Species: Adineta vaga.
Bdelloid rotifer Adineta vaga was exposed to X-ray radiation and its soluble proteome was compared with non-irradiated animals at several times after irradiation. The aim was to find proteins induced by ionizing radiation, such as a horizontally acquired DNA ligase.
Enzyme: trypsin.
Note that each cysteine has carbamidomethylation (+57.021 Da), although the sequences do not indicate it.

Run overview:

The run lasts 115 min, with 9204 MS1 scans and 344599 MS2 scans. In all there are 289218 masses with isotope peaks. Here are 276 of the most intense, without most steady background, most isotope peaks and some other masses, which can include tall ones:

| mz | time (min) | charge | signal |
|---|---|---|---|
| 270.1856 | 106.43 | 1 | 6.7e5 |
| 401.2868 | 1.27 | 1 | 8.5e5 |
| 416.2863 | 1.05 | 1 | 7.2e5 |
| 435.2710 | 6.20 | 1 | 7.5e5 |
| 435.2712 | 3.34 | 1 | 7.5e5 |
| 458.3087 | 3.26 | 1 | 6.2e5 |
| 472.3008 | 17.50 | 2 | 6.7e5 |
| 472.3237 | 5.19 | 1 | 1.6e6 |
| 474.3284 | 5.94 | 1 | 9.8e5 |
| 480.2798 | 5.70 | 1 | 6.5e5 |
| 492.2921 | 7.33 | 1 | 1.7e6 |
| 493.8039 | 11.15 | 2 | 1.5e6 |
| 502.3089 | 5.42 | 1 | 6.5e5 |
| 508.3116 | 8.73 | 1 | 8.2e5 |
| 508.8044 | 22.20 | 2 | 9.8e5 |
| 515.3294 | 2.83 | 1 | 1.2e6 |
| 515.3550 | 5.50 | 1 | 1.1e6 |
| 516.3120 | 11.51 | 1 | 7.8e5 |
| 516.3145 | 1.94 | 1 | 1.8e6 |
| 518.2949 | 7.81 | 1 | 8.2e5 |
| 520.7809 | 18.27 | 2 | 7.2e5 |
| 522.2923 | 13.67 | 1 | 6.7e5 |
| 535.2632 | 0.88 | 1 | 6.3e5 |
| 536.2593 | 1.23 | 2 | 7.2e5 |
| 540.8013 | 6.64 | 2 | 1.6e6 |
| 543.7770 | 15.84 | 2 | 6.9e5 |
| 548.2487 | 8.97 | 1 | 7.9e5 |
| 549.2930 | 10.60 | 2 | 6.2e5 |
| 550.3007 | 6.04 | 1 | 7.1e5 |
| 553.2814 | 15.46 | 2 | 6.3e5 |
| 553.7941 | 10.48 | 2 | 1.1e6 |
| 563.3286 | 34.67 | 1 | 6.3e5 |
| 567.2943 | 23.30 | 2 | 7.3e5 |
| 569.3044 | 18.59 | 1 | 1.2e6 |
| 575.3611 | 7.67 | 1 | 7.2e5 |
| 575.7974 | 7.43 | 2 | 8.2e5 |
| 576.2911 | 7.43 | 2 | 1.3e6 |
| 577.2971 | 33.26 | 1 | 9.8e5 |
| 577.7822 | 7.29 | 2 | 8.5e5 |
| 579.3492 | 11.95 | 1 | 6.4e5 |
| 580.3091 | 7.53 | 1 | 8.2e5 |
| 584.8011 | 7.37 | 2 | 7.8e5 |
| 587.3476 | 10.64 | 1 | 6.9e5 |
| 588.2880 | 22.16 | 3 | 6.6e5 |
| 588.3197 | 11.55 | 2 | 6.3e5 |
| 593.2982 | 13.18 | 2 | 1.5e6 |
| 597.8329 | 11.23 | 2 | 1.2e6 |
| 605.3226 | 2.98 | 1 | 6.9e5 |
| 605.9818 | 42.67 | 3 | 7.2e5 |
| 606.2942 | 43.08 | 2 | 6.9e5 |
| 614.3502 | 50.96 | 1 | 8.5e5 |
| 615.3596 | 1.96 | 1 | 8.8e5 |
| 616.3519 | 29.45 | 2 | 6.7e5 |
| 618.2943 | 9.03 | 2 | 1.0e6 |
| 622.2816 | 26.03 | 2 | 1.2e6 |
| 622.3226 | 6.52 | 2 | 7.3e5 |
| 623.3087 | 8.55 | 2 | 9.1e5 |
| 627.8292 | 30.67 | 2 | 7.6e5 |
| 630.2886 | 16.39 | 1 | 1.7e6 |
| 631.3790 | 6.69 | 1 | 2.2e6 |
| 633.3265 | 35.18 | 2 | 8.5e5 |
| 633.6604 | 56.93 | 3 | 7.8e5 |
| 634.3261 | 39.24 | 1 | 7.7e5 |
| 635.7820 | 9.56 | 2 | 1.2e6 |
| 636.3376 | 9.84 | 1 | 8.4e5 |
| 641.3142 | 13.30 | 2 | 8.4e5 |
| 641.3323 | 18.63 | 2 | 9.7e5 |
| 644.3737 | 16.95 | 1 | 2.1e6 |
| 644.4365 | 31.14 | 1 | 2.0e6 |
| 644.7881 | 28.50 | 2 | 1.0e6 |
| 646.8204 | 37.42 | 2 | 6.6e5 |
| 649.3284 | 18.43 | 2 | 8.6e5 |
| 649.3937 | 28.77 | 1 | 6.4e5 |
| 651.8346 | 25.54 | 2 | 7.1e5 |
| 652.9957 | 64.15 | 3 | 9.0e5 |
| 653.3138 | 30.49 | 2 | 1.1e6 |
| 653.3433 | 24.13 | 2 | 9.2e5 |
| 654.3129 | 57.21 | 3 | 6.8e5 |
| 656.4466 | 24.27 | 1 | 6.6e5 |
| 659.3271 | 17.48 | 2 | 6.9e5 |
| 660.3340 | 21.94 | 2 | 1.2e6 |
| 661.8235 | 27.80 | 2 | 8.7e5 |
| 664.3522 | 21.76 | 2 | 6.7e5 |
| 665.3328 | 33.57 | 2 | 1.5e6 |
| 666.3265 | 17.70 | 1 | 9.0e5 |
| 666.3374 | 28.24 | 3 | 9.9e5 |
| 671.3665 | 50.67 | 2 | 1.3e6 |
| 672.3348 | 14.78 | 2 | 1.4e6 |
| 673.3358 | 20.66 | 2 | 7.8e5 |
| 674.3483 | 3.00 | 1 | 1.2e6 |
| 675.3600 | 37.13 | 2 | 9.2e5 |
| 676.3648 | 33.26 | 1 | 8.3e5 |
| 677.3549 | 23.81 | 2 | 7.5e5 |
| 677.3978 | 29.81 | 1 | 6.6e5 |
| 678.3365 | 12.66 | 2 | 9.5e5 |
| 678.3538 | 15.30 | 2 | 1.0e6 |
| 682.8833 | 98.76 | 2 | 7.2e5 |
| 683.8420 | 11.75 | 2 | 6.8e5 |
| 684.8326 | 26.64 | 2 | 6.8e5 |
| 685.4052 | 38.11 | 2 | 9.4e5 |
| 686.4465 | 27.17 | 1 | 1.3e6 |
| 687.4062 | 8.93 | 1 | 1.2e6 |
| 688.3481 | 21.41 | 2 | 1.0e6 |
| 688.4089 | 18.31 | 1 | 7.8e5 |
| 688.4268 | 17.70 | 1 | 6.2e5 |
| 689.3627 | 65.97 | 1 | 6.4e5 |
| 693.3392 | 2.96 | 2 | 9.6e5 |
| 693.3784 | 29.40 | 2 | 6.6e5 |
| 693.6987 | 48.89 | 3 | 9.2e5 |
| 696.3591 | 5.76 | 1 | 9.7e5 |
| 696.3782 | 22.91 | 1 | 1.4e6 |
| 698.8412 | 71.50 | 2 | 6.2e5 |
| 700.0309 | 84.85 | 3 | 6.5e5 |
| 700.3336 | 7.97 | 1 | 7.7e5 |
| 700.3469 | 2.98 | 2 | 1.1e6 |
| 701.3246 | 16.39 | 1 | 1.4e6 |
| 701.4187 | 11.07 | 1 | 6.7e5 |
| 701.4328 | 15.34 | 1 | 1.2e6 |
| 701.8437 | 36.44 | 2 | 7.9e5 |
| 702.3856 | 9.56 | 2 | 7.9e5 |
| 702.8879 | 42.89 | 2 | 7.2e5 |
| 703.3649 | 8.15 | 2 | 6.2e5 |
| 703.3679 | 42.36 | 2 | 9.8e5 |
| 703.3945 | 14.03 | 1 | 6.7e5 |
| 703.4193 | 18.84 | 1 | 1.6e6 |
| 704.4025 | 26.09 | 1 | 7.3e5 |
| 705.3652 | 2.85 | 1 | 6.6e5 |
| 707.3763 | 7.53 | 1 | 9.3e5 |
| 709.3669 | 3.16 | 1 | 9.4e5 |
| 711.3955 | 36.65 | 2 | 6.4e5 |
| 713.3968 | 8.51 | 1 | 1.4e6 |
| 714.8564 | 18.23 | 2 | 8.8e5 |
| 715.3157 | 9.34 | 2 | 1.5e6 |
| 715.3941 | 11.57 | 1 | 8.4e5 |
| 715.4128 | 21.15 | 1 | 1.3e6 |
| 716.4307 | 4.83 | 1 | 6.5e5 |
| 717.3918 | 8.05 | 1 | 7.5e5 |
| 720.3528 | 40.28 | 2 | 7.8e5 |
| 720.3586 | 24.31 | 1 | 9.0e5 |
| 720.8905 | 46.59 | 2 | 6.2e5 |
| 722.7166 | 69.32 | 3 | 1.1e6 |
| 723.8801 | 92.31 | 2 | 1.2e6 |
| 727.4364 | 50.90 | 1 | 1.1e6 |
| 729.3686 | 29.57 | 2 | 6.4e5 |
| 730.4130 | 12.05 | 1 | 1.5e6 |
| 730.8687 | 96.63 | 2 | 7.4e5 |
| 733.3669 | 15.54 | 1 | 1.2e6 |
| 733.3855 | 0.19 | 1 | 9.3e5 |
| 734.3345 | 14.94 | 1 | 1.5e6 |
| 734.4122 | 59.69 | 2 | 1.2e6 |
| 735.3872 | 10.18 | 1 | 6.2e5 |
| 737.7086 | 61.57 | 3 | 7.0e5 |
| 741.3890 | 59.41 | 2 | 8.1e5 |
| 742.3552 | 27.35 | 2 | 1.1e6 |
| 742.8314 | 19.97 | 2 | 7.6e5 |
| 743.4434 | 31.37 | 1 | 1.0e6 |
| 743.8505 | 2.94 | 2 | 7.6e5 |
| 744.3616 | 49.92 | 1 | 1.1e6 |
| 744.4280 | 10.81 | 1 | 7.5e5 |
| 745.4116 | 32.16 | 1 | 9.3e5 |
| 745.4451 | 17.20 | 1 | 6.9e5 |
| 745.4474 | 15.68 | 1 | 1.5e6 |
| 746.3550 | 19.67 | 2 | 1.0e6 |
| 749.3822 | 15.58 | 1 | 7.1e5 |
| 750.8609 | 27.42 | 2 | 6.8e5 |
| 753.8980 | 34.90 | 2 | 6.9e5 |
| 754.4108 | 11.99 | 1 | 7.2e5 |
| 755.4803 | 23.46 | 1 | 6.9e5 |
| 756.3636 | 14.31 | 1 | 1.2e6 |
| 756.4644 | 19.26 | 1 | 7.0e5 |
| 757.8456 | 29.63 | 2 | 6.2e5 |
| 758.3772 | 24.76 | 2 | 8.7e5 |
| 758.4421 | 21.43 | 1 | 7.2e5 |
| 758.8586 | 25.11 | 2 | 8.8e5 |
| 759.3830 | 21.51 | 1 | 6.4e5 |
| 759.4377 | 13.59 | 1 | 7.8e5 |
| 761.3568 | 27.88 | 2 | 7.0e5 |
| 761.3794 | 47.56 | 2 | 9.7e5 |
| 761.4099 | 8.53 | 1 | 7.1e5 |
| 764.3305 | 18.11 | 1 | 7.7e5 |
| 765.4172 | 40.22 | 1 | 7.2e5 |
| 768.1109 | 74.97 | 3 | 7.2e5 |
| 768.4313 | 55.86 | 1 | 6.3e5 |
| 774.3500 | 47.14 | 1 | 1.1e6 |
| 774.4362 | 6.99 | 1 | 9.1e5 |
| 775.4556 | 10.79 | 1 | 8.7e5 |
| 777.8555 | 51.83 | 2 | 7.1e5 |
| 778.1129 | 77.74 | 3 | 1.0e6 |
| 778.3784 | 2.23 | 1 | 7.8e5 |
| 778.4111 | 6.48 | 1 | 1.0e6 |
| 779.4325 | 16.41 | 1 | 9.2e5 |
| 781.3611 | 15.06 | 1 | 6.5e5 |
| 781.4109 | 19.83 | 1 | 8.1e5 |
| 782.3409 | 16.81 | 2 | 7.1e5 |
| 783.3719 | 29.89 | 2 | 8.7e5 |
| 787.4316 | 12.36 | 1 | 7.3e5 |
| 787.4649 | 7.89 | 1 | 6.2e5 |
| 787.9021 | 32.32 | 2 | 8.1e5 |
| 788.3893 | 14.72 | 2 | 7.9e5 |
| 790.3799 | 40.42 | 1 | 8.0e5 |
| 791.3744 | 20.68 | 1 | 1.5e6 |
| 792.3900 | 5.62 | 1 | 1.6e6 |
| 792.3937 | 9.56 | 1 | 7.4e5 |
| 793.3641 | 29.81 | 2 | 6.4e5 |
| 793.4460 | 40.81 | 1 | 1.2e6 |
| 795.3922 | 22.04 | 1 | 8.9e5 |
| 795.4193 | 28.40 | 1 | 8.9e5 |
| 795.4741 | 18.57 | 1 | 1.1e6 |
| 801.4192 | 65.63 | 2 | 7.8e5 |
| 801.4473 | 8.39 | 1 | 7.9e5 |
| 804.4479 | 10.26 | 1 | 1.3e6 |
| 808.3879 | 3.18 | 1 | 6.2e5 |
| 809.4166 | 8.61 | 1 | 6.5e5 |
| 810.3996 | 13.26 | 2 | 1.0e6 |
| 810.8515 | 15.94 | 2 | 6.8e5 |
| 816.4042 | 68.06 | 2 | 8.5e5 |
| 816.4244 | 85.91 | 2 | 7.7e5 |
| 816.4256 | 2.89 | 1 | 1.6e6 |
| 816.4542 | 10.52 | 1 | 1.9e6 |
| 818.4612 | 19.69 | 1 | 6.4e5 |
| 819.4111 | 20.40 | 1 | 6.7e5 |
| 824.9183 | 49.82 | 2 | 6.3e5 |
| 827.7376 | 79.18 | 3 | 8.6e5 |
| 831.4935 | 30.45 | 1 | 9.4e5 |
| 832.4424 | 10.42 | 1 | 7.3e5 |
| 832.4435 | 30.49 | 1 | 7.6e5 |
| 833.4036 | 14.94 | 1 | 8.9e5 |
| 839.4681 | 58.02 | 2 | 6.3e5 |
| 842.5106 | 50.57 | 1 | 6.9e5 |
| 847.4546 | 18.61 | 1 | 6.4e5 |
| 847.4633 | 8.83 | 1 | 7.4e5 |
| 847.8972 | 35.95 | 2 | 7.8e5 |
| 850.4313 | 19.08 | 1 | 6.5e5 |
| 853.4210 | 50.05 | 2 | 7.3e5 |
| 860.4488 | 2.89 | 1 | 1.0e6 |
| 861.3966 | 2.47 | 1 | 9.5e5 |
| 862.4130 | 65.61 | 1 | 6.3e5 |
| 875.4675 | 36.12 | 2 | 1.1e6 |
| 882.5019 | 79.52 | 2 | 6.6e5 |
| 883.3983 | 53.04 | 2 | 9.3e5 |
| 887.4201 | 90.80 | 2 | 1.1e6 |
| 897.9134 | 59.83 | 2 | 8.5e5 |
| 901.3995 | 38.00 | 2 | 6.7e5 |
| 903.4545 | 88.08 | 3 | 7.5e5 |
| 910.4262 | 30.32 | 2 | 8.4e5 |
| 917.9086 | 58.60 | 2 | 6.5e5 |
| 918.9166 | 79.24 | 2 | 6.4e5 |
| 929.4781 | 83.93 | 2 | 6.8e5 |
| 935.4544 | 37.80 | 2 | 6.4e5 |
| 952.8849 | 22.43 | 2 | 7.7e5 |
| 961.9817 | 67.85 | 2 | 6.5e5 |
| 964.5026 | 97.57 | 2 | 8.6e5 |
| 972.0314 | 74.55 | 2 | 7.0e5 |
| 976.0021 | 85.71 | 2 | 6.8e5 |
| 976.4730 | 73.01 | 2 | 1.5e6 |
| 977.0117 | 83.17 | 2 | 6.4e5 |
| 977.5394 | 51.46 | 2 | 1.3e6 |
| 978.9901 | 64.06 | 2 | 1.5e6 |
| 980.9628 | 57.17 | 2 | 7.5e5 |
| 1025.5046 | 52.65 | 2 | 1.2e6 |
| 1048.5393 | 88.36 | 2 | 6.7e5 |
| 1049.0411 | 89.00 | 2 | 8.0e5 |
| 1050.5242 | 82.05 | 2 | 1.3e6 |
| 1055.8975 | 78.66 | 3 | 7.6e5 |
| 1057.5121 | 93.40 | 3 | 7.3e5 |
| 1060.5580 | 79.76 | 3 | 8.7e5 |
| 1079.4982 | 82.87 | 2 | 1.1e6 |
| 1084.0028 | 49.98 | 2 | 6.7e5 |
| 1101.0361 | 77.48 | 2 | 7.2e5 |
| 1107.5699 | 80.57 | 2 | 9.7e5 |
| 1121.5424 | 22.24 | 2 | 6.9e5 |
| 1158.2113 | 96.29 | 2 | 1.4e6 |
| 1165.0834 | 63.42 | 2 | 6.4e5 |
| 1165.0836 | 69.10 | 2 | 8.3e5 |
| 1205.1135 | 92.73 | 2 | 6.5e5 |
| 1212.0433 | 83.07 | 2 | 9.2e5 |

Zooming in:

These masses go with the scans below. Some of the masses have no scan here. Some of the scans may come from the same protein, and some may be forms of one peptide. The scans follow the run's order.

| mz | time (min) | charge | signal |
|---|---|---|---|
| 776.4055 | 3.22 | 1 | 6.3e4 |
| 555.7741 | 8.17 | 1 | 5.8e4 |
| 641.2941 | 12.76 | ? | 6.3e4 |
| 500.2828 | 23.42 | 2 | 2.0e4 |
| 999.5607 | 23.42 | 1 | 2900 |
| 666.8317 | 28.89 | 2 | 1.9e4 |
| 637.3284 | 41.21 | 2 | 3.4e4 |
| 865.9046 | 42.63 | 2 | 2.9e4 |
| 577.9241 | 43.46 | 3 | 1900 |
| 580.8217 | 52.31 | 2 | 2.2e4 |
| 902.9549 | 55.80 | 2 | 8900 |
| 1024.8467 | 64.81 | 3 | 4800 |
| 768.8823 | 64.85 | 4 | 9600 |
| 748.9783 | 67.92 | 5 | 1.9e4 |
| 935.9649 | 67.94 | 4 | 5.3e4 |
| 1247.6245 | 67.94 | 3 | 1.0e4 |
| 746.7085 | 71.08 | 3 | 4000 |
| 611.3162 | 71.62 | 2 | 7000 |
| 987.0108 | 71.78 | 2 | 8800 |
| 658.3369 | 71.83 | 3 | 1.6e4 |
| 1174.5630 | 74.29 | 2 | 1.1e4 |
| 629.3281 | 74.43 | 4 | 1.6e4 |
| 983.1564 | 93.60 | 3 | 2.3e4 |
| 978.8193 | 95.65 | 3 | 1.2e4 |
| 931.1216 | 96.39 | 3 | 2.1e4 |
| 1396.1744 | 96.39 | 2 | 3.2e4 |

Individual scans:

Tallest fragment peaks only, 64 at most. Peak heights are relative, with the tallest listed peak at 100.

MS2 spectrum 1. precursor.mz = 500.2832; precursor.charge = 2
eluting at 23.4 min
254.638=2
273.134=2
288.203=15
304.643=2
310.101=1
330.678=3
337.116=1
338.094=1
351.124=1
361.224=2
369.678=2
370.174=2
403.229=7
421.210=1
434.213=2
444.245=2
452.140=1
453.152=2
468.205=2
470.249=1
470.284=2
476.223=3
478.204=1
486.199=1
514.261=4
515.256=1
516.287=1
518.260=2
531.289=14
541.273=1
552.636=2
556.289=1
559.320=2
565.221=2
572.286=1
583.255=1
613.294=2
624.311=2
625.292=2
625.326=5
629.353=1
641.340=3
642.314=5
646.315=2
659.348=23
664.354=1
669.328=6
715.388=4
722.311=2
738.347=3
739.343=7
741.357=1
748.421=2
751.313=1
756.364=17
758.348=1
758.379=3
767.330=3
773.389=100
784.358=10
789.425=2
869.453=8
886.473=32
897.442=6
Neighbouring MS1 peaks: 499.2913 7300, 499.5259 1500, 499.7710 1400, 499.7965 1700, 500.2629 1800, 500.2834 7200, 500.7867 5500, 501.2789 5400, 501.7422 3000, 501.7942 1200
Suggested sequence: ILNQQDLR
Confidence: 0.99
Interpreted peaks:
288.203,y2+
403.229,y3+
514.261,y4-NH3+
531.289,y4+
641.340,y5-H2O+
642.314,y5-NH3+
659.348,y5+
756.364,y6-NH3+
773.389,y6+
869.453,y7-NH3+
886.473,y7+

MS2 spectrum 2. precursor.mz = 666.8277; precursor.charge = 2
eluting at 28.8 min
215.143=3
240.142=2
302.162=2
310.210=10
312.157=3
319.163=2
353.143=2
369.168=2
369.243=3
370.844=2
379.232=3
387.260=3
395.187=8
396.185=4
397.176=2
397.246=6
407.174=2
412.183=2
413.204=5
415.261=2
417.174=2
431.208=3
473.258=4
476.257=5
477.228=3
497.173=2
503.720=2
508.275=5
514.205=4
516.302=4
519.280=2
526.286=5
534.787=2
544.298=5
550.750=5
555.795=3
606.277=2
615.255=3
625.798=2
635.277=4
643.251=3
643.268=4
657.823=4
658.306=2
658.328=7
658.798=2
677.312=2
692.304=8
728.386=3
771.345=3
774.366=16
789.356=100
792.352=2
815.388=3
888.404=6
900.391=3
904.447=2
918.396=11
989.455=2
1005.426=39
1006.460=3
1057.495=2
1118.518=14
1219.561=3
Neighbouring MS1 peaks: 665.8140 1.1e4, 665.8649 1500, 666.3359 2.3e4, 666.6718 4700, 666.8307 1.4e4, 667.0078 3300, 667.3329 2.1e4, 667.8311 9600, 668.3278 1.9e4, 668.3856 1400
Suggested sequence: LTLTDPGCAQEK
Confidence: 0.99
Interpreted peaks:
215.143,b2+
310.210,b3-H2O+
395.187,y7++
514.205,int. PGCAQ
516.302,a5+
526.286,b5-H2O+
544.298,b5+
550.750,y10-H2O++
635.277,y5+
643.251,int. PGCAQE
657.823,parent-H2O++
658.306,parent-NH3++
692.304,y6+
771.345,y7-H2O+
789.356,y7+
1005.426,y9+
1057.495,b10+
1118.518,y10+
1219.561,y11+

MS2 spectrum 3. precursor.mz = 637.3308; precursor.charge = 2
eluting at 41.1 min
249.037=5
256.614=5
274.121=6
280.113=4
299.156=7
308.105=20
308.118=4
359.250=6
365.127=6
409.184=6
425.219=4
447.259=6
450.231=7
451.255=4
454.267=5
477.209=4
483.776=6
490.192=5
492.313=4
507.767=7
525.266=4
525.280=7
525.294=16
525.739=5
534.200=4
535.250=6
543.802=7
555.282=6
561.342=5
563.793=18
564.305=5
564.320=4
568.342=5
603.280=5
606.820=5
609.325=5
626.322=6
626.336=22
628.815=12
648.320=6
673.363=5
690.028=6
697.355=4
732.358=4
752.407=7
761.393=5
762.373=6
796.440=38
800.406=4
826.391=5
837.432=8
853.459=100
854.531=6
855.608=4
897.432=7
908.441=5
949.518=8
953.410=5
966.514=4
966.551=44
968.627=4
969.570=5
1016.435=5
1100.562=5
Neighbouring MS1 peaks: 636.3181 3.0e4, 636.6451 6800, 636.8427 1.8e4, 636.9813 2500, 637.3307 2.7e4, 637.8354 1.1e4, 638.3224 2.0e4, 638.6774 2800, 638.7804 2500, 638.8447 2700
Suggested sequence: FCLGGLTNVHR
Confidence: 0.99
Interpreted peaks:
274.121,int. CL
280.113,a2+
308.105,b2+
483.776,y9++
525.294,y4+
555.282,y10-NH3++
563.793,y10++
626.336,y5+
628.815,parent-NH3++
648.320,b6+
796.440,y7+
853.459,y8+
949.518,y9-NH3+
966.551,y9+

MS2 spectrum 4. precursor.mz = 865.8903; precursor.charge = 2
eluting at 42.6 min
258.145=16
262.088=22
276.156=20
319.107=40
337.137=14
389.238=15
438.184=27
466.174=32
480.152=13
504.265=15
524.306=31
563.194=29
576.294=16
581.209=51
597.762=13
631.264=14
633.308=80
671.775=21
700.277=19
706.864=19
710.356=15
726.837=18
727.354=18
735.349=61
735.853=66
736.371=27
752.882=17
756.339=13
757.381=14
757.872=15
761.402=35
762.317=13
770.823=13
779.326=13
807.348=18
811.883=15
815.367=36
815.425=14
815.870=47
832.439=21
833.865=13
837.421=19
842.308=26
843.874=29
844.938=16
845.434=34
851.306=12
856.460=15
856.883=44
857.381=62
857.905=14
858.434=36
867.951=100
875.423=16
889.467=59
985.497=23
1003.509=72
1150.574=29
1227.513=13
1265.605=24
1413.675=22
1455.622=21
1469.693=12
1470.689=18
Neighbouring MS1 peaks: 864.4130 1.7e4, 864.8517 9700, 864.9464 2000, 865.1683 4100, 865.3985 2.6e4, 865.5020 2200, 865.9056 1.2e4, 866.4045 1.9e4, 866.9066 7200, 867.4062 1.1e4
Suggested sequence: TCGFDFNGAKEDIEK
Confidence: 0.99
Interpreted peaks:
258.145,y2-H2O+
262.088,b2+
276.156,y2+
319.107,b3+
389.238,y3+
438.184,a4+
466.174,b4+
480.152,int. CGFD
504.265,y4+
563.194,b5-H2O+
581.209,b5+
633.308,y5+
671.775,b12++
726.837,y13-NH3++
735.349,y13++
735.853,y13++ isotope
761.402,y6+
815.367,y14++
815.425,y7-NH3+
815.870,y14++ isotope
832.439,y7+
842.308,b7+
856.883,parent-H2O++
857.381,parent-NH3++
889.467,y8+
985.497,y9-H2O+
1003.509,y9+
1150.574,y10+
1227.513,b11+
1265.605,y11+
1455.622,b13+
1469.693,y13+
1470.689,y13+ isotope

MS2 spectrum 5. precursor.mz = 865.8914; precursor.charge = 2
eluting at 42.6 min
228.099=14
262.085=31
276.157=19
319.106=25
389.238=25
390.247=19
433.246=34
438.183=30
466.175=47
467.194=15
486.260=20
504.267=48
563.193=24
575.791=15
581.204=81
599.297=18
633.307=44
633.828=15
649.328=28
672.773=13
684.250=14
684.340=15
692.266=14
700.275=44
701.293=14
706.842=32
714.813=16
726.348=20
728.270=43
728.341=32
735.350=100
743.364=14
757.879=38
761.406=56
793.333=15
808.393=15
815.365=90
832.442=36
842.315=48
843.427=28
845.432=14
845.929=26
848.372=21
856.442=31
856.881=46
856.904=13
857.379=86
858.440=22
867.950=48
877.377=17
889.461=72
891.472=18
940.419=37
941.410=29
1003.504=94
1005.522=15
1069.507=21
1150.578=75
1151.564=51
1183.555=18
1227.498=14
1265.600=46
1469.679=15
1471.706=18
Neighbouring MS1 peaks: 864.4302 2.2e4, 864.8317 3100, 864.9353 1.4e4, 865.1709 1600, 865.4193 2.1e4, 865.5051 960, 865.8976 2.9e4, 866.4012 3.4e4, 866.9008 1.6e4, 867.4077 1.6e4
Same precursor as scan 4 and at about the same time. Shared peaks include scan 4's y7+, y8+, y9+, y10+, y11+, y13+, y13++ and y14++.
Suggested sequence: TCGFDFNGAKEDIEK
Confidence: 0.99
Interpreted peaks:
262.085,b2+
276.157,y2+
319.106,b3+
389.238,y3+
438.183,a4+
466.175,b4+
467.194,int. GFDF
486.260,y4-H2O+
504.267,y4+
563.193,b5-H2O+
575.791,y10++
581.204,b5+
633.307,y5+
700.275,a6+
706.842,y12++
726.348,y13-H2O++
728.270,b6+
735.350,y13++
761.406,y6+
815.365,y14++
832.442,y7+
842.315,b7+
856.881,parent-H2O++
857.379,parent-NH3++
889.461,y8+
1003.504,y9+
1150.578,y10+
1227.498,b11+
1265.600,y11+
1469.679,y13+

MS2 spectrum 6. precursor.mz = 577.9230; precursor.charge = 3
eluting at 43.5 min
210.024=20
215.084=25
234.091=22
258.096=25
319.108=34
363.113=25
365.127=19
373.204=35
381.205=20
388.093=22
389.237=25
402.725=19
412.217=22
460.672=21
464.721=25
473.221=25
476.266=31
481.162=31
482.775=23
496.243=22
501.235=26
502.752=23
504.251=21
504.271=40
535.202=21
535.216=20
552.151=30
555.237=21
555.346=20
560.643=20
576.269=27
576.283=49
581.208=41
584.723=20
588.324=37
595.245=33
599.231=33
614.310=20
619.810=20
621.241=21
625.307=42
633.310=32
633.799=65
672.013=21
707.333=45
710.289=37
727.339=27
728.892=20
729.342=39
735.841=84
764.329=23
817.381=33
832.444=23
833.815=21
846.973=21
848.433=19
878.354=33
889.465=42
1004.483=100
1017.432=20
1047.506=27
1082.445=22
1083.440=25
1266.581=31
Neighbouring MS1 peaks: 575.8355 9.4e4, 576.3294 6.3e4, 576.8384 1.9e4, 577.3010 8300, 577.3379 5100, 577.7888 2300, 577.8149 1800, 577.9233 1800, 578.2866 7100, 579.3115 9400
Relative to scan 5, the neutral mass is about 0.98 Da heavier. The peaks in common include scan 5's b3+, b5+, y3+, y4+, y5+, y7+ and y8+. Moved by the same mass, divided by the ion's charge: scan 5's y9+ to 1004.483, y10++ to 576.283, y11+ to 1266.581, y12++ to 707.333, y13++ to 735.841.
Suggested sequence: TCGFDFN[Deamidated]GAKEDIEK
Confidence: 0.99
Interpreted peaks:
234.091,a2+
319.108,b3+
365.127,int. CGF
381.205,y6++
389.237,y3+
502.752,y9++
504.271,y4+
576.283,y10++
581.208,b5+
633.310,y5+
633.799,y11++
707.333,y12++
727.339,y13-NH3++
735.841,y13++
832.444,y7+
889.465,y8+
1004.483,y9+
1082.445,b10-NH3+
1083.440,b10-NH3+ isotope
1266.581,y11+

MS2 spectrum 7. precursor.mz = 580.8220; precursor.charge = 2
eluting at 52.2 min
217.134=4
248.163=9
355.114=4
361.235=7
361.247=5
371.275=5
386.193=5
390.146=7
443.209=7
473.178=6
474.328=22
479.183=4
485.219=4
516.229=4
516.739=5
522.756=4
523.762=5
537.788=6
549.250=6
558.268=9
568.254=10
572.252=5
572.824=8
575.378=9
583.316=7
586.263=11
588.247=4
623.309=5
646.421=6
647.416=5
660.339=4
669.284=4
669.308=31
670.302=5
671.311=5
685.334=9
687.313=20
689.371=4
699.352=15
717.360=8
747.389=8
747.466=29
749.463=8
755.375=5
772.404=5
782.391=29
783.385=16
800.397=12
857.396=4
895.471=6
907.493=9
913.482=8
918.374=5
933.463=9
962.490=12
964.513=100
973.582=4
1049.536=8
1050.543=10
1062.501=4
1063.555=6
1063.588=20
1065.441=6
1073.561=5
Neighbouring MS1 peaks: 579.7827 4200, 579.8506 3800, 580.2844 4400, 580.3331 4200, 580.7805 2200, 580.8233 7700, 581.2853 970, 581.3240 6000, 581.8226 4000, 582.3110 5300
Suggested sequence: no confident match

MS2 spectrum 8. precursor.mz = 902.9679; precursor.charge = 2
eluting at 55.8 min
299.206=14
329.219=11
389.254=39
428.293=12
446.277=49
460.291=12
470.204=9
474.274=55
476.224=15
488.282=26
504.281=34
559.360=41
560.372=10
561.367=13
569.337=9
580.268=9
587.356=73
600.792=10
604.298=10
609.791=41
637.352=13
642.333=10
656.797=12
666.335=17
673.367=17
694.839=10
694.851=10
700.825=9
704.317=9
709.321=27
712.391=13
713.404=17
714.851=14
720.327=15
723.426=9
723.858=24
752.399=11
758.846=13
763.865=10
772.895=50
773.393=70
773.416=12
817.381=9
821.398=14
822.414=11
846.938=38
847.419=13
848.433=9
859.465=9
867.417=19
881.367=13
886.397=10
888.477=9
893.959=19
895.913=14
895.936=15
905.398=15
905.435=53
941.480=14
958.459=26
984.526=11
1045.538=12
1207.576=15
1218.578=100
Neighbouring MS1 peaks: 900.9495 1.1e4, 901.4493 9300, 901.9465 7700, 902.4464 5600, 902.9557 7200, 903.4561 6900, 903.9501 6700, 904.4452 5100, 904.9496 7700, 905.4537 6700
Suggested sequence: IFVGGLPYHTTDDTLR
Confidence: 0.99
Interpreted peaks:
389.254,y3+
446.277,a5+
474.274,b5+
504.281,y4+
559.360,a6+
569.337,b6-H2O+
587.356,b6+
600.792,y10-H2O++
609.791,y10++
642.333,b12-H2O++
666.335,y11++
694.839,y12++
714.851,y13-NH3++
772.895,y14++
773.393,y14++ isotope
821.398,y7+
893.959,parent-H2O++
958.459,y8+
984.526,b9+
1218.578,y10+

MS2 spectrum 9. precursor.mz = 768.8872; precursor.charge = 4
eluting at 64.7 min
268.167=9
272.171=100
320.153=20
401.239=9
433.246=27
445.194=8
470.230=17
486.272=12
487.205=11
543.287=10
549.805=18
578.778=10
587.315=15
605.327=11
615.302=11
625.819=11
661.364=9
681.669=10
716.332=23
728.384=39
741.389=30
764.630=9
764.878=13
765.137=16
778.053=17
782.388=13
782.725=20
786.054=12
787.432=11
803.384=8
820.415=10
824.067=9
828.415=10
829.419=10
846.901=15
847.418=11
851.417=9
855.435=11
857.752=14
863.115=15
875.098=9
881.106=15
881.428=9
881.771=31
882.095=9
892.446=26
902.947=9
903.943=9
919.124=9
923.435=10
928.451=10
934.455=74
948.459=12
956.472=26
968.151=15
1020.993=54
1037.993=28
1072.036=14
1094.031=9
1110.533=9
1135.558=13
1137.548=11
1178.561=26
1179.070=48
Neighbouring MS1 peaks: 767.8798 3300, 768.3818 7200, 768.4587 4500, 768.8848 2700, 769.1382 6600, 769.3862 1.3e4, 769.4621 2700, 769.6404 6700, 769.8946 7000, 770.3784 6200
Suggested sequence: EDIEKIPENSIILFHACAHNPTGVDPR
Confidence: 0.90
Interpreted peaks:
272.171,y2+
486.272,y4+
487.205,b4+
543.287,y5+
615.302,b5+
625.819,b11-H2O++
716.332,y13++
728.384,b6+
741.389,y7+
764.630,parent-NH3++++
764.878,parent-NH3++++ isotope
778.053,b20+++
782.388,y21+++
782.725,y21+++ isotope
855.435,y8+
902.947,y16++
934.455,b25+++
1137.548,b10-H2O+

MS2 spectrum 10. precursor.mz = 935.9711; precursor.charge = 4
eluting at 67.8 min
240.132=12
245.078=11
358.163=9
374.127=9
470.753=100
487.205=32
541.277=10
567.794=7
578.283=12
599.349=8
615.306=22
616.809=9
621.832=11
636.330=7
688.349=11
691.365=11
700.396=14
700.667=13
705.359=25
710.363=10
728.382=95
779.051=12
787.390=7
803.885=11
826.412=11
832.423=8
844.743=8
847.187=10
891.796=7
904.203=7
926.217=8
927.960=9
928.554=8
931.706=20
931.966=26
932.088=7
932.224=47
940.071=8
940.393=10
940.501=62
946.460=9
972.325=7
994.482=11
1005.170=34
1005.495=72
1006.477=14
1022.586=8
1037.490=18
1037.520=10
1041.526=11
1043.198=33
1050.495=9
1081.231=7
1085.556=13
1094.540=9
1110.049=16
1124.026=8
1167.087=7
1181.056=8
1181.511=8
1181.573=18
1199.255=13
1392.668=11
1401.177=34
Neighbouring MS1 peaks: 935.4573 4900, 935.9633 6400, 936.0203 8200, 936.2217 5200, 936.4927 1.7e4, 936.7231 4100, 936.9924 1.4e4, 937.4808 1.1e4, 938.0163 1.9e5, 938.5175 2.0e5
Compared with scan 9, this peptide measures about 668.34 Da heavier. Recurring here: that scan's b4+, b5+ and b6+. Shifted by that mass, divided by the ion's charge: scan 9's y2+ to 940.501 (y7+ here), y13++ to 1050.495 (y18++ here), y21+++ to 1005.170 (y26+++ here).
Suggested sequence: EDIEKIPENSIILFHACAHNPTGVDPRPEQWK
Confidence: 0.90
Interpreted peaks:
245.078,b2+
358.163,b3+
470.753,y7++
487.205,b4+
578.283,b10++
615.306,b5+
691.365,b12++
700.667,y18+++
705.359,y12++
710.363,b6-H2O+
728.382,b6+
787.390,y20+++
826.412,y6-NH3+
891.796,y23+++
931.706,parent-NH3++++
940.501,y7+
946.460,y16++
1005.170,y26+++
1005.495,b17++
1037.520,y8-H2O+
1050.495,y18++
1085.556,y28+++
1124.026,y19++
1392.668,y12-NH3+
1401.177,b25++

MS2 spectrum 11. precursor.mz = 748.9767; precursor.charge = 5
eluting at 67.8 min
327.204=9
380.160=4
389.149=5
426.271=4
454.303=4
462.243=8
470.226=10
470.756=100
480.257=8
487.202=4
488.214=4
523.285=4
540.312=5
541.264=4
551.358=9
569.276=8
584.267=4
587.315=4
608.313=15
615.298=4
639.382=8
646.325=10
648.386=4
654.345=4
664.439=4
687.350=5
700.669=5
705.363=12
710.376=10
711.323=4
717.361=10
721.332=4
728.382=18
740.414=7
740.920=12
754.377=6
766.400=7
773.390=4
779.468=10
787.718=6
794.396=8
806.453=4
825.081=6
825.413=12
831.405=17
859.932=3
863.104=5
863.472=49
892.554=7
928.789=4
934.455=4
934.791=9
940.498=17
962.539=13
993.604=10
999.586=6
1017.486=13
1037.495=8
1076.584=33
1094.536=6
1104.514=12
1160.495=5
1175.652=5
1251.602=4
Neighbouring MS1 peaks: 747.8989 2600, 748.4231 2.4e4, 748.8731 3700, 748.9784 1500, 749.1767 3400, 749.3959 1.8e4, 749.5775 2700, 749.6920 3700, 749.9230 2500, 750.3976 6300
Same neutral mass as scan 10, at another charge and at about the same time. Recurring here: scan 10's b4+, b5+, b6+, y7+, y7++, y12++ and y18+++.
Suggested sequence: EDIEKIPENSIILFHACAHNPTGVDPRPEQWK
Confidence: 0.90
Interpreted peaks:
462.243,y7-NH3++
470.226,int. PTGVD
470.756,y7++
480.257,int. PRPE
487.202,b4+
541.264,int. PENSI
569.276,b10-H2O++
608.313,int. PRPEQ
615.298,b5+
654.345,int. PENSII
687.350,y5+
700.669,y18+++
705.363,y12++
710.376,b6-H2O+
728.382,b6+
794.396,int. PRPEQW
825.081,y21+++
825.413,y21+++ isotope
863.104,b23+++
934.455,b25+++
934.791,b25+++ isotope
940.498,y7+
1251.602,b11-NH3+

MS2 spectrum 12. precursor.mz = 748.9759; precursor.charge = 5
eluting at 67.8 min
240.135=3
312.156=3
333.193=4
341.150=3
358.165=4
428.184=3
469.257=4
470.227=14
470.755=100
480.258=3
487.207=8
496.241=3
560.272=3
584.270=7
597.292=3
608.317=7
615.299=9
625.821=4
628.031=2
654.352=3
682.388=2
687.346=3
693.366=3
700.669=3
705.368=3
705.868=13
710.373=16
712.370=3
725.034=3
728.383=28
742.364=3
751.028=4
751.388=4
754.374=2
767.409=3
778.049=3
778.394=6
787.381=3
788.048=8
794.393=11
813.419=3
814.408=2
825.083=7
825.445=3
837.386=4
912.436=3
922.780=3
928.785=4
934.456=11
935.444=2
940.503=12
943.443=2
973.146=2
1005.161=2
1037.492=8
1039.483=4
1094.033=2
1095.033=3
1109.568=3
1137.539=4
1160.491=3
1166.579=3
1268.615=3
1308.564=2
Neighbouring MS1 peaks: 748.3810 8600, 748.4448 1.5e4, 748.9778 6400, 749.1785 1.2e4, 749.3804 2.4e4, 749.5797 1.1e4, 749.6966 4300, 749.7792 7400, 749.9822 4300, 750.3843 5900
Same precursor as scan 11 and at about the same time. Shared peaks include scan 11's b6+, b25+++, y5+, y7+, y7++, y12++, y18+++ and y21+++.
Suggested sequence: EDIEKIPENSIILFHACAHNPTGVDPRPEQWK
Confidence: 0.90
Interpreted peaks:
312.156,int. VDP
333.193,y2+
358.165,b3+
469.257,int. LFHA
470.227,int. PTGVD
470.755,y7++
480.258,int. PRPE
487.207,b4+
597.292,b5-H2O+
608.317,int. PRPEQ
615.299,b5+
625.821,b11-H2O++
654.352,int. PENSII
687.346,y5+
700.669,y18+++
705.368,y12++
710.373,b6-H2O+
728.383,b6+
778.049,b20+++
787.381,y20+++
794.393,int. PRPEQW
825.083,y21+++
825.445,b7+
934.456,b25+++
940.503,y7+
1005.161,y26+++
1109.568,b19++
1137.539,b10-H2O+
1166.579,b20++
1268.615,b11+

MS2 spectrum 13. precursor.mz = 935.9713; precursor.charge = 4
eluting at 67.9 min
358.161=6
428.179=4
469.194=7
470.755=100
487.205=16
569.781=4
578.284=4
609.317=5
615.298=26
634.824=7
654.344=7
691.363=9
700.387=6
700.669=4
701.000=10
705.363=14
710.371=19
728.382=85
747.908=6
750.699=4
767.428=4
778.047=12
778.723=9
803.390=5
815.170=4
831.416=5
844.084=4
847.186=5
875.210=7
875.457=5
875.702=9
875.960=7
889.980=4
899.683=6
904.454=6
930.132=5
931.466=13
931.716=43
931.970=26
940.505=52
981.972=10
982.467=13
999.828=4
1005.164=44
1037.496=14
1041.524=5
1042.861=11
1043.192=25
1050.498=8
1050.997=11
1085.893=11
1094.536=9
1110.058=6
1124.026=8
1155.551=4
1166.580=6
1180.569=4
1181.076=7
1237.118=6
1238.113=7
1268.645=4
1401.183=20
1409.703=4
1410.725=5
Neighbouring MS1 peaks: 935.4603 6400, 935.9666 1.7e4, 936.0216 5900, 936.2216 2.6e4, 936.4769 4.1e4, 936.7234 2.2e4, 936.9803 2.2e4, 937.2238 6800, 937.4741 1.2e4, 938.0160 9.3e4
Same precursor as scan 10 and at about the same time. Shared peaks include that scan's b25++, y7+, y7++, y12++, y18++, y18+++, y19++ and y26+++.
Suggested sequence: EDIEKIPENSIILFHACAHNPTGVDPRPEQWK
Confidence: 0.90
Interpreted peaks:
358.161,b3+
428.179,int. PENS
469.194,b4-H2O+
470.755,y7++
487.205,b4+
578.284,b10++
615.298,b5+
634.824,b11++
654.344,int. PENSII
691.363,b12++
700.387,a6+
700.669,y18+++
701.000,y18+++ isotope
705.363,y12++
710.371,b6-H2O+
728.382,b6+
747.908,b13++
778.047,b20+++
844.084,b22+++
889.980,b15++
931.466,parent-H2O++++
931.716,parent-NH3++++
931.970,parent-NH3++++ isotope
940.505,y7+
981.972,y17++
982.467,y17++ isotope
1005.164,y26+++
1042.861,y27+++
1043.192,y27+++ isotope
1050.498,y18++
1050.997,y18++ isotope
1124.026,y19++
1155.551,b10+
1166.580,b20++
1180.569,y20++
1181.076,y20++ isotope
1237.118,y21++
1268.645,b11+
1401.183,b25++
1409.703,y12+

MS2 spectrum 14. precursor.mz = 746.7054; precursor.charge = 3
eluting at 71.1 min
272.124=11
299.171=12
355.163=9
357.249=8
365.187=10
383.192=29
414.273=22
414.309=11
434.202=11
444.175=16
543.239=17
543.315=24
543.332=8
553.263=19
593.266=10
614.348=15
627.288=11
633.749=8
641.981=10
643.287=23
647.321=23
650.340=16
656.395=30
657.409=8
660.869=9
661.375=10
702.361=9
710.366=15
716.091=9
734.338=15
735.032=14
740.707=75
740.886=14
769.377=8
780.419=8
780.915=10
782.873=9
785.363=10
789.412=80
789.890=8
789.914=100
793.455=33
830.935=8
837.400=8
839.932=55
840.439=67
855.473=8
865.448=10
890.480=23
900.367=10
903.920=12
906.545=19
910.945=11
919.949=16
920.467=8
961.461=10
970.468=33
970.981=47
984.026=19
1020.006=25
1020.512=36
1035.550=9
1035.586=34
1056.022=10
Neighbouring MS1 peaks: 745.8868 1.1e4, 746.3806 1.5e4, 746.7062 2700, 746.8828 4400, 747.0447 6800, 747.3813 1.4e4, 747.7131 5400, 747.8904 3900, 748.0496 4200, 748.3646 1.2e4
Suggested sequence: QAVTCTPCWVEIHLEGPLK
Confidence: 0.99
Interpreted peaks:
299.171,b3+
357.249,y3+
383.192,b4-NH3+
414.273,y4+
543.239,int. PCWV
543.315,y5+
643.287,b6-H2O+
647.321,y16+++
656.395,y6+
660.869,y11++
661.375,y11++ isotope
740.707,parent-H2O+++
740.886,y12++
780.419,y13-H2O++
780.915,y13-H2O++ isotope
785.363,int. PCWVEI
789.412,y13++
789.914,y13++ isotope
793.455,y7+
830.935,y14-H2O++
839.932,y14++
840.439,y14++ isotope
900.367,b8-H2O+
903.920,b15-H2O++
906.545,y8+
910.945,y15-H2O++
919.949,y15++
961.461,y16-H2O++
970.468,y16++
1020.006,y17++
1020.512,y17++ isotope
1035.586,y9+

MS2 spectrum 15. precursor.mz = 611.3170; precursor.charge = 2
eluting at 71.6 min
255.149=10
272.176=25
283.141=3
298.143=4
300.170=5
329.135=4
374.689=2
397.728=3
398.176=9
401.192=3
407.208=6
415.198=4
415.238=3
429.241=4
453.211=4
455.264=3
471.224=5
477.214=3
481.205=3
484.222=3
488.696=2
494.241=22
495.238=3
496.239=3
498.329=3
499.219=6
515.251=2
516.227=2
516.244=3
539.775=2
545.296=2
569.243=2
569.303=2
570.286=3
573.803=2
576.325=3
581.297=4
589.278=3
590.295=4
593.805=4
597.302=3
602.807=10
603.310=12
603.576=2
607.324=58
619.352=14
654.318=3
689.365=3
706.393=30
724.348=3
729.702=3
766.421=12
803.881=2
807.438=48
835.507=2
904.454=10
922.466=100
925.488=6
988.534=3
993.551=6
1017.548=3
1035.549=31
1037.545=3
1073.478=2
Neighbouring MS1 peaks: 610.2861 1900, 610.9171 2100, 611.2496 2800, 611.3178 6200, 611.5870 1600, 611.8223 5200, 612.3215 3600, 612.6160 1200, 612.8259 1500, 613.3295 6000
Suggested sequence: WLDTVLSTMR
Confidence: 0.99
Interpreted peaks:
272.176,a2+
300.170,b2+
407.208,y3+
415.198,b3+
477.214,y4-NH3+
494.241,y4+
516.244,b4+
590.295,y5-NH3+
597.302,b5-H2O+
602.807,parent-NH3++
603.310,parent-NH3++ isotope
607.324,y5+
689.365,y6-NH3+
706.393,y6+
807.438,y7+
904.454,y8-H2O+
922.466,y8+
1017.548,y9-H2O+
1035.549,y9+

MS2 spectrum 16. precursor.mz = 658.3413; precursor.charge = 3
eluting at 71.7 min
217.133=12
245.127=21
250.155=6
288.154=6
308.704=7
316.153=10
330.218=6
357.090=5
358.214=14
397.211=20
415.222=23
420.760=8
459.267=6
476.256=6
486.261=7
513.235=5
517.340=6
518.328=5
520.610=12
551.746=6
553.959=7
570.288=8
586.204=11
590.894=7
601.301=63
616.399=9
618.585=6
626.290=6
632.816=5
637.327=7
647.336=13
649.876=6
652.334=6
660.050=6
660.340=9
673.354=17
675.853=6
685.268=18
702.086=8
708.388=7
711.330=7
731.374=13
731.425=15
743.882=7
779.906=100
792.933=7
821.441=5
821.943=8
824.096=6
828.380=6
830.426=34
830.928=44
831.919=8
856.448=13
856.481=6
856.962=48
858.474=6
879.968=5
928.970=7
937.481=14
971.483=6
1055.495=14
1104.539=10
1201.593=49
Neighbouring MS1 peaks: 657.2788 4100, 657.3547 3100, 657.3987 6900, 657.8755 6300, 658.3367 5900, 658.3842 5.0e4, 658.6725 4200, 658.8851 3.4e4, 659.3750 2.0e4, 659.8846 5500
Suggested sequence: VDVTPFLPS[Formyl]EEDVLEKK
Confidence: 0.85
Interpreted peaks:
217.133,int. PF-CO
245.127,int. PF
308.704,y5++
316.153,int. DVT
358.214,int. PFL
397.211,b4-H2O+
415.222,b4+
486.261,y8-H2O++
517.340,y4+
570.288,int. PFLPS[Formyl]
601.301,y10++
616.399,y5+
652.334,parent-H2O+++
685.268,int. PS[Formyl]EEDV
731.374,y12++
731.425,y6+
779.906,y13++
830.426,y14++
830.928,y14++ isotope
879.968,y15++
928.970,y16-NH3++
937.481,y16++
1104.539,y9+
1201.593,y10+

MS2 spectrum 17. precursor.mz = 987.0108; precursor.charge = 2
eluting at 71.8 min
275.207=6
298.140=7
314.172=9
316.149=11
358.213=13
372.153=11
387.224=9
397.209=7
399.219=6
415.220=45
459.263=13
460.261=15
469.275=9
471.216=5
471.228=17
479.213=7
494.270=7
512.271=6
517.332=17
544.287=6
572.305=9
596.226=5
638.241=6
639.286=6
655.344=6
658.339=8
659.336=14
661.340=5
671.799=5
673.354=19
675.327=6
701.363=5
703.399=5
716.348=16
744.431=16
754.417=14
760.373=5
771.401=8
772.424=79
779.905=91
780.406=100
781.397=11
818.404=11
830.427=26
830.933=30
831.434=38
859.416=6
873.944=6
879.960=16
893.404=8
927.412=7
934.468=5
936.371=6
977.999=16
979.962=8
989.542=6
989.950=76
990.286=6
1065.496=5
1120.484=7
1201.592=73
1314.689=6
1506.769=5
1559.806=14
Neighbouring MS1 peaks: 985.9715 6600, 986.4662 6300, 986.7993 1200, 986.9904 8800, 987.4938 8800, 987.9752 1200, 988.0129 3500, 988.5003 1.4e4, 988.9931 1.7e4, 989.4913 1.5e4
Same neutral mass as scan 16, in a different charge state and at about the same time. The peaks in common include scan 16's b4+, y4+, y10+, y13++, y14++ and y15++.
Suggested sequence: VDVTPFLPS[Formyl]EEDVLEKK
Confidence: 0.80
Interpreted peaks:
275.207,y2+
298.140,int. DVT-H2O
314.172,b3+
316.149,int. DVT
358.213,int. PFL
387.224,y3-NH3+
397.209,b4-H2O+
415.220,b4+
459.263,int. TPFL
512.271,b5+
517.332,y4+
659.336,b6+
744.431,a7+
754.417,b7-H2O+
772.424,b7+
779.905,y13++
780.406,y13++ isotope
830.427,y14++
830.933,y14++ isotope
831.434,y14++ 2nd isotope
879.960,y15++
977.999,parent-H2O++
1201.592,y10+
1314.689,y11+

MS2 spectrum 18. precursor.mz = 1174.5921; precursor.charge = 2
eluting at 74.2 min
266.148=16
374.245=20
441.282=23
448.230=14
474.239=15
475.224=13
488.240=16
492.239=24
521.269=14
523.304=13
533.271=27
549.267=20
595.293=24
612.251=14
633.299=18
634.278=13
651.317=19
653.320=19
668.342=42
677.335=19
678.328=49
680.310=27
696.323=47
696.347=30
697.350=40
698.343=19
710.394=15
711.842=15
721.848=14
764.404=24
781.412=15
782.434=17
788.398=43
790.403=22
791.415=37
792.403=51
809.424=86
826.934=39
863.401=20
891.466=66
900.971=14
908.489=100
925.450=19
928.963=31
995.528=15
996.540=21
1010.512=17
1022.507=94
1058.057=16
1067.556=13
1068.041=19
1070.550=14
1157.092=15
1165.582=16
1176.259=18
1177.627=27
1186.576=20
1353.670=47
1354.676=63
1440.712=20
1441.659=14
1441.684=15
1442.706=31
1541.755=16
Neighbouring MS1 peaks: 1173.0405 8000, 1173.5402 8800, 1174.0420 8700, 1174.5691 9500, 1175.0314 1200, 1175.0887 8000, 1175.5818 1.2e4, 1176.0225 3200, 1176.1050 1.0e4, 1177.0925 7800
Suggested sequence: NTLYGFIVSPAYPHPMADNLK
Confidence: 0.98
Interpreted peaks:
374.245,y3+
474.239,b4-H2O+
475.224,b4-NH3+
492.239,b4+
521.269,a5+
549.267,b5+
668.342,y12-H2O++
677.335,y12++
678.328,b6-H2O+
696.323,b6+
711.842,y13-H2O++
788.398,y7+
791.415,b7-H2O+
792.403,b7-NH3+
809.424,b7+
826.934,y15++
891.466,b8-NH3+
908.489,b8+
925.450,y8+
928.963,y17++
995.528,b9+
1010.512,y18++
1022.507,y9+
1058.057,y19-H2O++
1165.582,parent-H2O++
1353.670,y12+
1354.676,y12+ isotope
1440.712,y13+

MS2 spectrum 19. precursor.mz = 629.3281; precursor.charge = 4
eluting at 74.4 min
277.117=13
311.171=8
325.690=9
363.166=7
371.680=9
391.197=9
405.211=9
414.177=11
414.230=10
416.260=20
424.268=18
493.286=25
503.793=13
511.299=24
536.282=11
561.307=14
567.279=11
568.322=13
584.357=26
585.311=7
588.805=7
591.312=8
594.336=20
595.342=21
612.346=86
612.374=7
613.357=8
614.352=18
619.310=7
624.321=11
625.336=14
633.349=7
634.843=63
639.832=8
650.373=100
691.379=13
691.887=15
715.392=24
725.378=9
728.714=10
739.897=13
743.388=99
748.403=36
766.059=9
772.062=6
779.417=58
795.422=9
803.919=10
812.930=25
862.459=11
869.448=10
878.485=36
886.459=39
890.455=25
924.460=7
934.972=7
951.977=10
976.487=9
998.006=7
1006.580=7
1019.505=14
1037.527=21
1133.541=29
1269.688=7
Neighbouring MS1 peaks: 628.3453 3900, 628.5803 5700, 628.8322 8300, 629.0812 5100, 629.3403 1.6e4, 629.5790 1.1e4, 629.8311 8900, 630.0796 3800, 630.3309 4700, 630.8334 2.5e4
Suggested sequence: RAPVSTMFENIFDKVEPHLQR
Confidence: 0.75
Interpreted peaks:
277.117,int. FE
325.690,y5++
391.197,int. FDK
416.260,y3+
424.268,b4+
493.286,b5-H2O+
503.793,y8++
511.299,b5+
561.307,y9++
567.279,b10++
591.312,y14+++
594.336,b6-H2O+
612.346,b6+
633.349,y5-NH3+
634.843,y10++
650.373,y5+
691.379,y11++
691.887,y11++ isotope
715.392,a7+
725.378,b7-H2O+
739.897,y12-NH3++
743.388,b7+
748.403,y12++
779.417,y6+
803.919,y13-H2O++
812.930,y13++
862.459,a8+
878.485,y7+
886.459,y14++
890.455,b8+
924.460,b16-NH3++
951.977,y15++
1006.580,y8+
1019.505,b9+
1133.541,b10+

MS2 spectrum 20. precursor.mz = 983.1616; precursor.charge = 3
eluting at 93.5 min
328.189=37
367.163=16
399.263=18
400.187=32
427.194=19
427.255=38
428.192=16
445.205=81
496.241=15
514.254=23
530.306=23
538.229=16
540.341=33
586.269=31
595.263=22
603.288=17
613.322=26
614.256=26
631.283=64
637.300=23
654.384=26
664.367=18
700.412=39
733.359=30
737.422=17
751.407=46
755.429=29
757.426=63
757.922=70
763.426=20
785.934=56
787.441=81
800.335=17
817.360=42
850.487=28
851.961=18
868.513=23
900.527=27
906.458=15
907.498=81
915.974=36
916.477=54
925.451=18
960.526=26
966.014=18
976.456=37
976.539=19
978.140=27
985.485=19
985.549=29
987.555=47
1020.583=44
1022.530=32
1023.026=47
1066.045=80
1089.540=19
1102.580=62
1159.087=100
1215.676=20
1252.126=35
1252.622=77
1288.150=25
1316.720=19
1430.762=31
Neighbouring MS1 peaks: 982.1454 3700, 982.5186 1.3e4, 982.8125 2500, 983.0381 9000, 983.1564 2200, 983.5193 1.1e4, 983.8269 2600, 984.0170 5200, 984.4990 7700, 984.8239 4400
Suggested sequence: ASTNAWWSNVEMGPPDAILGVTEAFKR
Confidence: 0.90
Interpreted peaks:
367.163,int. GPPD
427.194,b5-H2O+
445.205,b5+
603.288,a6+
614.256,b6-NH3+
631.283,b6+
751.407,y6+
757.426,y14++
757.922,y14++ isotope
785.934,y15++
800.335,b7-NH3+
817.360,b7+
907.498,y8+
915.974,y17++
916.477,y17++ isotope
1020.583,y9+
1022.530,y19++
1023.026,y19++ isotope
1066.045,y20++
1159.087,y21++
1252.126,y22++
1252.622,y22++ isotope

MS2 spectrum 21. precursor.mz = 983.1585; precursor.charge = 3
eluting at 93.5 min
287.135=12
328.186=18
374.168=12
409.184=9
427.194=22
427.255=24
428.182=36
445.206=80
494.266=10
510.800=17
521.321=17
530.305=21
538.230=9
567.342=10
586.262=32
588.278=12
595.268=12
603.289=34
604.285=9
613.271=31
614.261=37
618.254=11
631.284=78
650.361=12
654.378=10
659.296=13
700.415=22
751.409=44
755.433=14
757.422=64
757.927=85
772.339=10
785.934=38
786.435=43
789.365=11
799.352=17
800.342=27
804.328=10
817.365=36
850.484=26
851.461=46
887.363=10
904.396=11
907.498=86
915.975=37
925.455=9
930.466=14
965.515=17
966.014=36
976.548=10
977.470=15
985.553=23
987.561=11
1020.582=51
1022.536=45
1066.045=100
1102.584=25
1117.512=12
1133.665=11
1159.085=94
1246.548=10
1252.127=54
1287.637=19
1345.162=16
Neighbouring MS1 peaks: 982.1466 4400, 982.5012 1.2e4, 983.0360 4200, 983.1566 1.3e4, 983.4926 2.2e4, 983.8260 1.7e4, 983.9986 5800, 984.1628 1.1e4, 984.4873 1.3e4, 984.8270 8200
The same precursor as scan 20 and at about the same time. Shared peaks include scan 20's y9+, y14++, y15++, y17++, y19++, y20++, y21++ and y22++.
Suggested sequence: ASTNAWWSNVEMGPPDAILGVTEAFKR
Confidence: 0.99
Interpreted peaks:
287.135,int. TNA
374.168,b4+
427.194,b5-H2O+
428.182,b5-NH3+
445.206,b5+
510.800,y9++
521.321,y4+
567.342,y10++
603.289,a6+
613.271,b6-H2O+
614.261,b6-NH3+
631.284,b6+
650.361,y5+
751.409,y6+
757.422,y14++
757.927,y14++ isotope
785.934,y15++
786.435,y15++ isotope
789.365,a7+
799.352,b7-H2O+
800.342,b7-NH3+
817.365,b7+
850.484,y7+
851.461,y16++
887.363,b8-NH3+
904.396,b8+
907.498,y8+
915.975,y17++
930.466,y25+++
965.515,y18++
966.014,y18++ isotope
977.470,parent-NH3+++
1020.582,y9+
1022.536,y19++
1066.045,y20++
1117.512,b10+
1133.665,y10+
1159.085,y21++
1246.548,b11+
1252.127,y22++
1287.637,y23++

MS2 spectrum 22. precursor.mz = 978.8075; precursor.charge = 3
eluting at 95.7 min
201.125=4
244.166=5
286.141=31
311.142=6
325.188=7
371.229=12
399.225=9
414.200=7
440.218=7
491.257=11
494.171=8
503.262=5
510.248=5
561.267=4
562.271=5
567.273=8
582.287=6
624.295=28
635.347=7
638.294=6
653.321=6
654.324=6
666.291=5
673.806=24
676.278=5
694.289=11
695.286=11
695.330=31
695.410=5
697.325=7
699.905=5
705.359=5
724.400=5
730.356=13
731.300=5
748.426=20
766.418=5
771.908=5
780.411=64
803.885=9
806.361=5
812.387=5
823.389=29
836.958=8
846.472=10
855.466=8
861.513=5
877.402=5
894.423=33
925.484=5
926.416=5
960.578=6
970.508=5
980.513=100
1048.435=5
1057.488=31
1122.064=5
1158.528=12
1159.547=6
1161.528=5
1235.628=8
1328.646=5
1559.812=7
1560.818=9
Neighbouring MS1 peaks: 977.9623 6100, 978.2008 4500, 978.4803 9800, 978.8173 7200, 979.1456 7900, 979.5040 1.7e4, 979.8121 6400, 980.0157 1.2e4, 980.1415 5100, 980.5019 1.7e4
Suggested sequence: TVFGCEPEQVNALFALTYAQAGGGFMR
Confidence: 0.90
Interpreted peaks:
201.125,b2+
494.171,int. FGCE
510.248,y4+
567.273,y5+
624.295,y6+
666.291,a6+
676.278,b6-H2O+
694.289,b6+
695.330,y7+
806.361,y8-NH3+
823.389,y8+
877.402,y9-NH3+
894.423,y9+
1048.435,b9+
1057.488,y10+
1158.528,y11+
Probably co-isolated: GIDIPNIDCVILYDLPK, charge 2, m/z 979.52; its peaks: y2+ 244.166, b3+ 286.141, b4+ 399.225, y6+ 748.426, y7+ 861.513, y8+ 960.578, y10+ 1235.628, y13+ 1559.812

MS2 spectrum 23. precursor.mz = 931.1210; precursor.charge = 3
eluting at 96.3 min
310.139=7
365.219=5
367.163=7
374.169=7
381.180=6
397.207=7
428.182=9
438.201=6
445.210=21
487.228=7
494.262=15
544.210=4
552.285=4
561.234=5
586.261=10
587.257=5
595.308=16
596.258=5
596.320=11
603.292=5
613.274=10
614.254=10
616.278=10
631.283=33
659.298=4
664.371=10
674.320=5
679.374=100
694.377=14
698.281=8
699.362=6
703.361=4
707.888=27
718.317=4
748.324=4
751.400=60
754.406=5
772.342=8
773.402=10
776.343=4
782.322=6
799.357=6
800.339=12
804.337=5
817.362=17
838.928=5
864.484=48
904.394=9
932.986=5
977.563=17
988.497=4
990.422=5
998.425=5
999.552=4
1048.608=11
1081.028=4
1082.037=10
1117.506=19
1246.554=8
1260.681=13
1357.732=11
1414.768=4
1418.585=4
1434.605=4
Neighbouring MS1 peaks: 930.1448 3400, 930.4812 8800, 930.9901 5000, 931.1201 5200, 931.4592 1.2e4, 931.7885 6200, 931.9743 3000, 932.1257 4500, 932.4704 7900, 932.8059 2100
Compared with scan 21, the neutral mass is about 156.11 Da lighter. The peaks in common include that scan's b4+, b5+, b6+, b7+, b8+, b10+ and b11+. Shifted by that mass: scan 21's y4+ to 365.219 (y3+ here), y6+ to 595.308 (y5+ here), y7+ to 694.377 (y6+ here), y8+ to 751.400 (y7+ here), y9+ to 864.484 (y8+ here).
Suggested sequence: ASTNAWWSNVEMGPPDAILGVTEAFK
Confidence: 0.99
Interpreted peaks:
310.139,int. PPD
365.219,y3+
367.163,int. GPPD
374.169,b4+
381.180,int. PPDA
397.207,int. PDAI
428.182,b5-NH3+
445.210,b5+
487.228,int. WSNV
494.262,y4+
595.308,y5+
603.292,a6+
613.274,b6-H2O+
614.254,b6-NH3+
631.283,b6+
679.374,y13++
694.377,y6+
699.362,y14-NH3++
707.888,y14++
751.400,y7+
773.402,y15++
799.357,b7-H2O+
800.339,b7-NH3+
817.362,b7+
864.484,y8+
904.394,b8+
977.563,y9+
1048.608,y10+
1081.028,y20++
1117.506,b10+
1246.554,b11+
1260.681,y12+
1357.732,y13+
1414.768,y14+
1434.605,b13+

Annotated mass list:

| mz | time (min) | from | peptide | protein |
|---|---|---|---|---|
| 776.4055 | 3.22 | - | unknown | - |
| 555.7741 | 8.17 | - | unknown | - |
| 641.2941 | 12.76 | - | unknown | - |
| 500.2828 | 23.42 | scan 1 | ILNQQDLR | a variant or close relative of Aspartate aminotransferase (A0A814QF44) |
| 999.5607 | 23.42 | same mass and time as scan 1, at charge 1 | ILNQQDLR | a variant or close relative of Aspartate aminotransferase (A0A814QF44) |
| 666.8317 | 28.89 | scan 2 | LTLTDPGCAQEK | Amine oxidase (A0A813Y793) |
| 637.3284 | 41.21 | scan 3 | FCLGGLTNVHR | Mothers against decapentaplegic homolog (A0A818Z5D6) |
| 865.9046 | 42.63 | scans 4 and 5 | TCGFDFNGAKEDIEK | a variant or close relative of Aspartate aminotransferase (A0A814QF44) |
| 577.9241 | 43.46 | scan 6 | TCGFDFN[Deamidated]GAKEDIEK | a variant or close relative of Aspartate aminotransferase (A0A814QF44) |
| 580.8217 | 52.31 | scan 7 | unknown | - |
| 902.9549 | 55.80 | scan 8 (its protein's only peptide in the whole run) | IFVGGLPYHTTDDTLR | a variant or close relative of RRM domain-containing protein (A0A815UGE3) (rests on one peptide) |
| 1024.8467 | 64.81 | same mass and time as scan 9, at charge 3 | EDIEKIPENSIILFHACAHNPTGVDPR | a variant or close relative of Aspartate aminotransferase (A0A814QF44) |
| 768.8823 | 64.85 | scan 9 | EDIEKIPENSIILFHACAHNPTGVDPR | a variant or close relative of Aspartate aminotransferase (A0A814QF44) |
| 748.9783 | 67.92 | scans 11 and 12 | EDIEKIPENSIILFHACAHNPTGVDPRPEQWK | a variant or close relative of Aspartate aminotransferase (A0A814QF44) |
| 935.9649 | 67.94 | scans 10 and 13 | EDIEKIPENSIILFHACAHNPTGVDPRPEQWK | a variant or close relative of Aspartate aminotransferase (A0A814QF44) |
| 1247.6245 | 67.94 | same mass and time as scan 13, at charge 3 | EDIEKIPENSIILFHACAHNPTGVDPRPEQWK | a variant or close relative of Aspartate aminotransferase (A0A814QF44) |
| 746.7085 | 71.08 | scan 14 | QAVTCTPCWVEIHLEGPLK | Mothers against decapentaplegic homolog (A0A818Z5D6) |
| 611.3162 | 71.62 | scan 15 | WLDTVLSTMR | Mothers against decapentaplegic homolog (A0A818Z5D6) |
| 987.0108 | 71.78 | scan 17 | VDVTPFLPS[Formyl]EEDVLEKK (uncertain) | Amine oxidase (A0A813Y793), if the peptide is right |
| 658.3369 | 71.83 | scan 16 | VDVTPFLPS[Formyl]EEDVLEKK | Amine oxidase (A0A813Y793) |
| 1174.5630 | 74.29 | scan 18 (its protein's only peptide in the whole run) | NTLYGFIVSPAYPHPMADNLK | CUB domain-containing protein (A0A813WQ81) (rests on one peptide) |
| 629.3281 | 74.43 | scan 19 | RAPVSTMFENIFDKVEPHLQR (uncertain) | - |
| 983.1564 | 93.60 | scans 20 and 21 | ASTNAWWSNVEMGPPDAILGVTEAFKR | Aspartate aminotransferase (A0A814QF44) |
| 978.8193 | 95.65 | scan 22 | TVFGCEPEQVNALFALTYAQAGGGFMR | Amine oxidase (A0A813Y793) |
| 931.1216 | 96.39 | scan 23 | ASTNAWWSNVEMGPPDAILGVTEAFK | Aspartate aminotransferase (A0A814QF44) |
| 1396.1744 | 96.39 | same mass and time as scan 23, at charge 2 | ASTNAWWSNVEMGPPDAILGVTEAFK | Aspartate aminotransferase (A0A814QF44) |

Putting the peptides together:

- Scans 1, 4, 5, 6, 9, 10, 11, 12, 13, 20, 21 and 23: 6 peptides of Aspartate aminotransferase (EDS130_LOCUS20877, A0A814QF44, Adineta ricciae) or of its close relatives.
- Scans 2, 16 and 22: 3 peptides of Amine oxidase (QVE165_LOCUS8287, A0A813Y793, Adineta steineri). These scans cover residues 183-221 and 847-863 of its 893 residues. Scan 17 may belong here too.
- Scans 3, 14 and 15: 3 peptides of Mothers against decapentaplegic homolog (IZO911_LOCUS39680, A0A818Z5D6, Adineta steineri). These scans cover residues 728-738 and 846-874 of its 884 residues.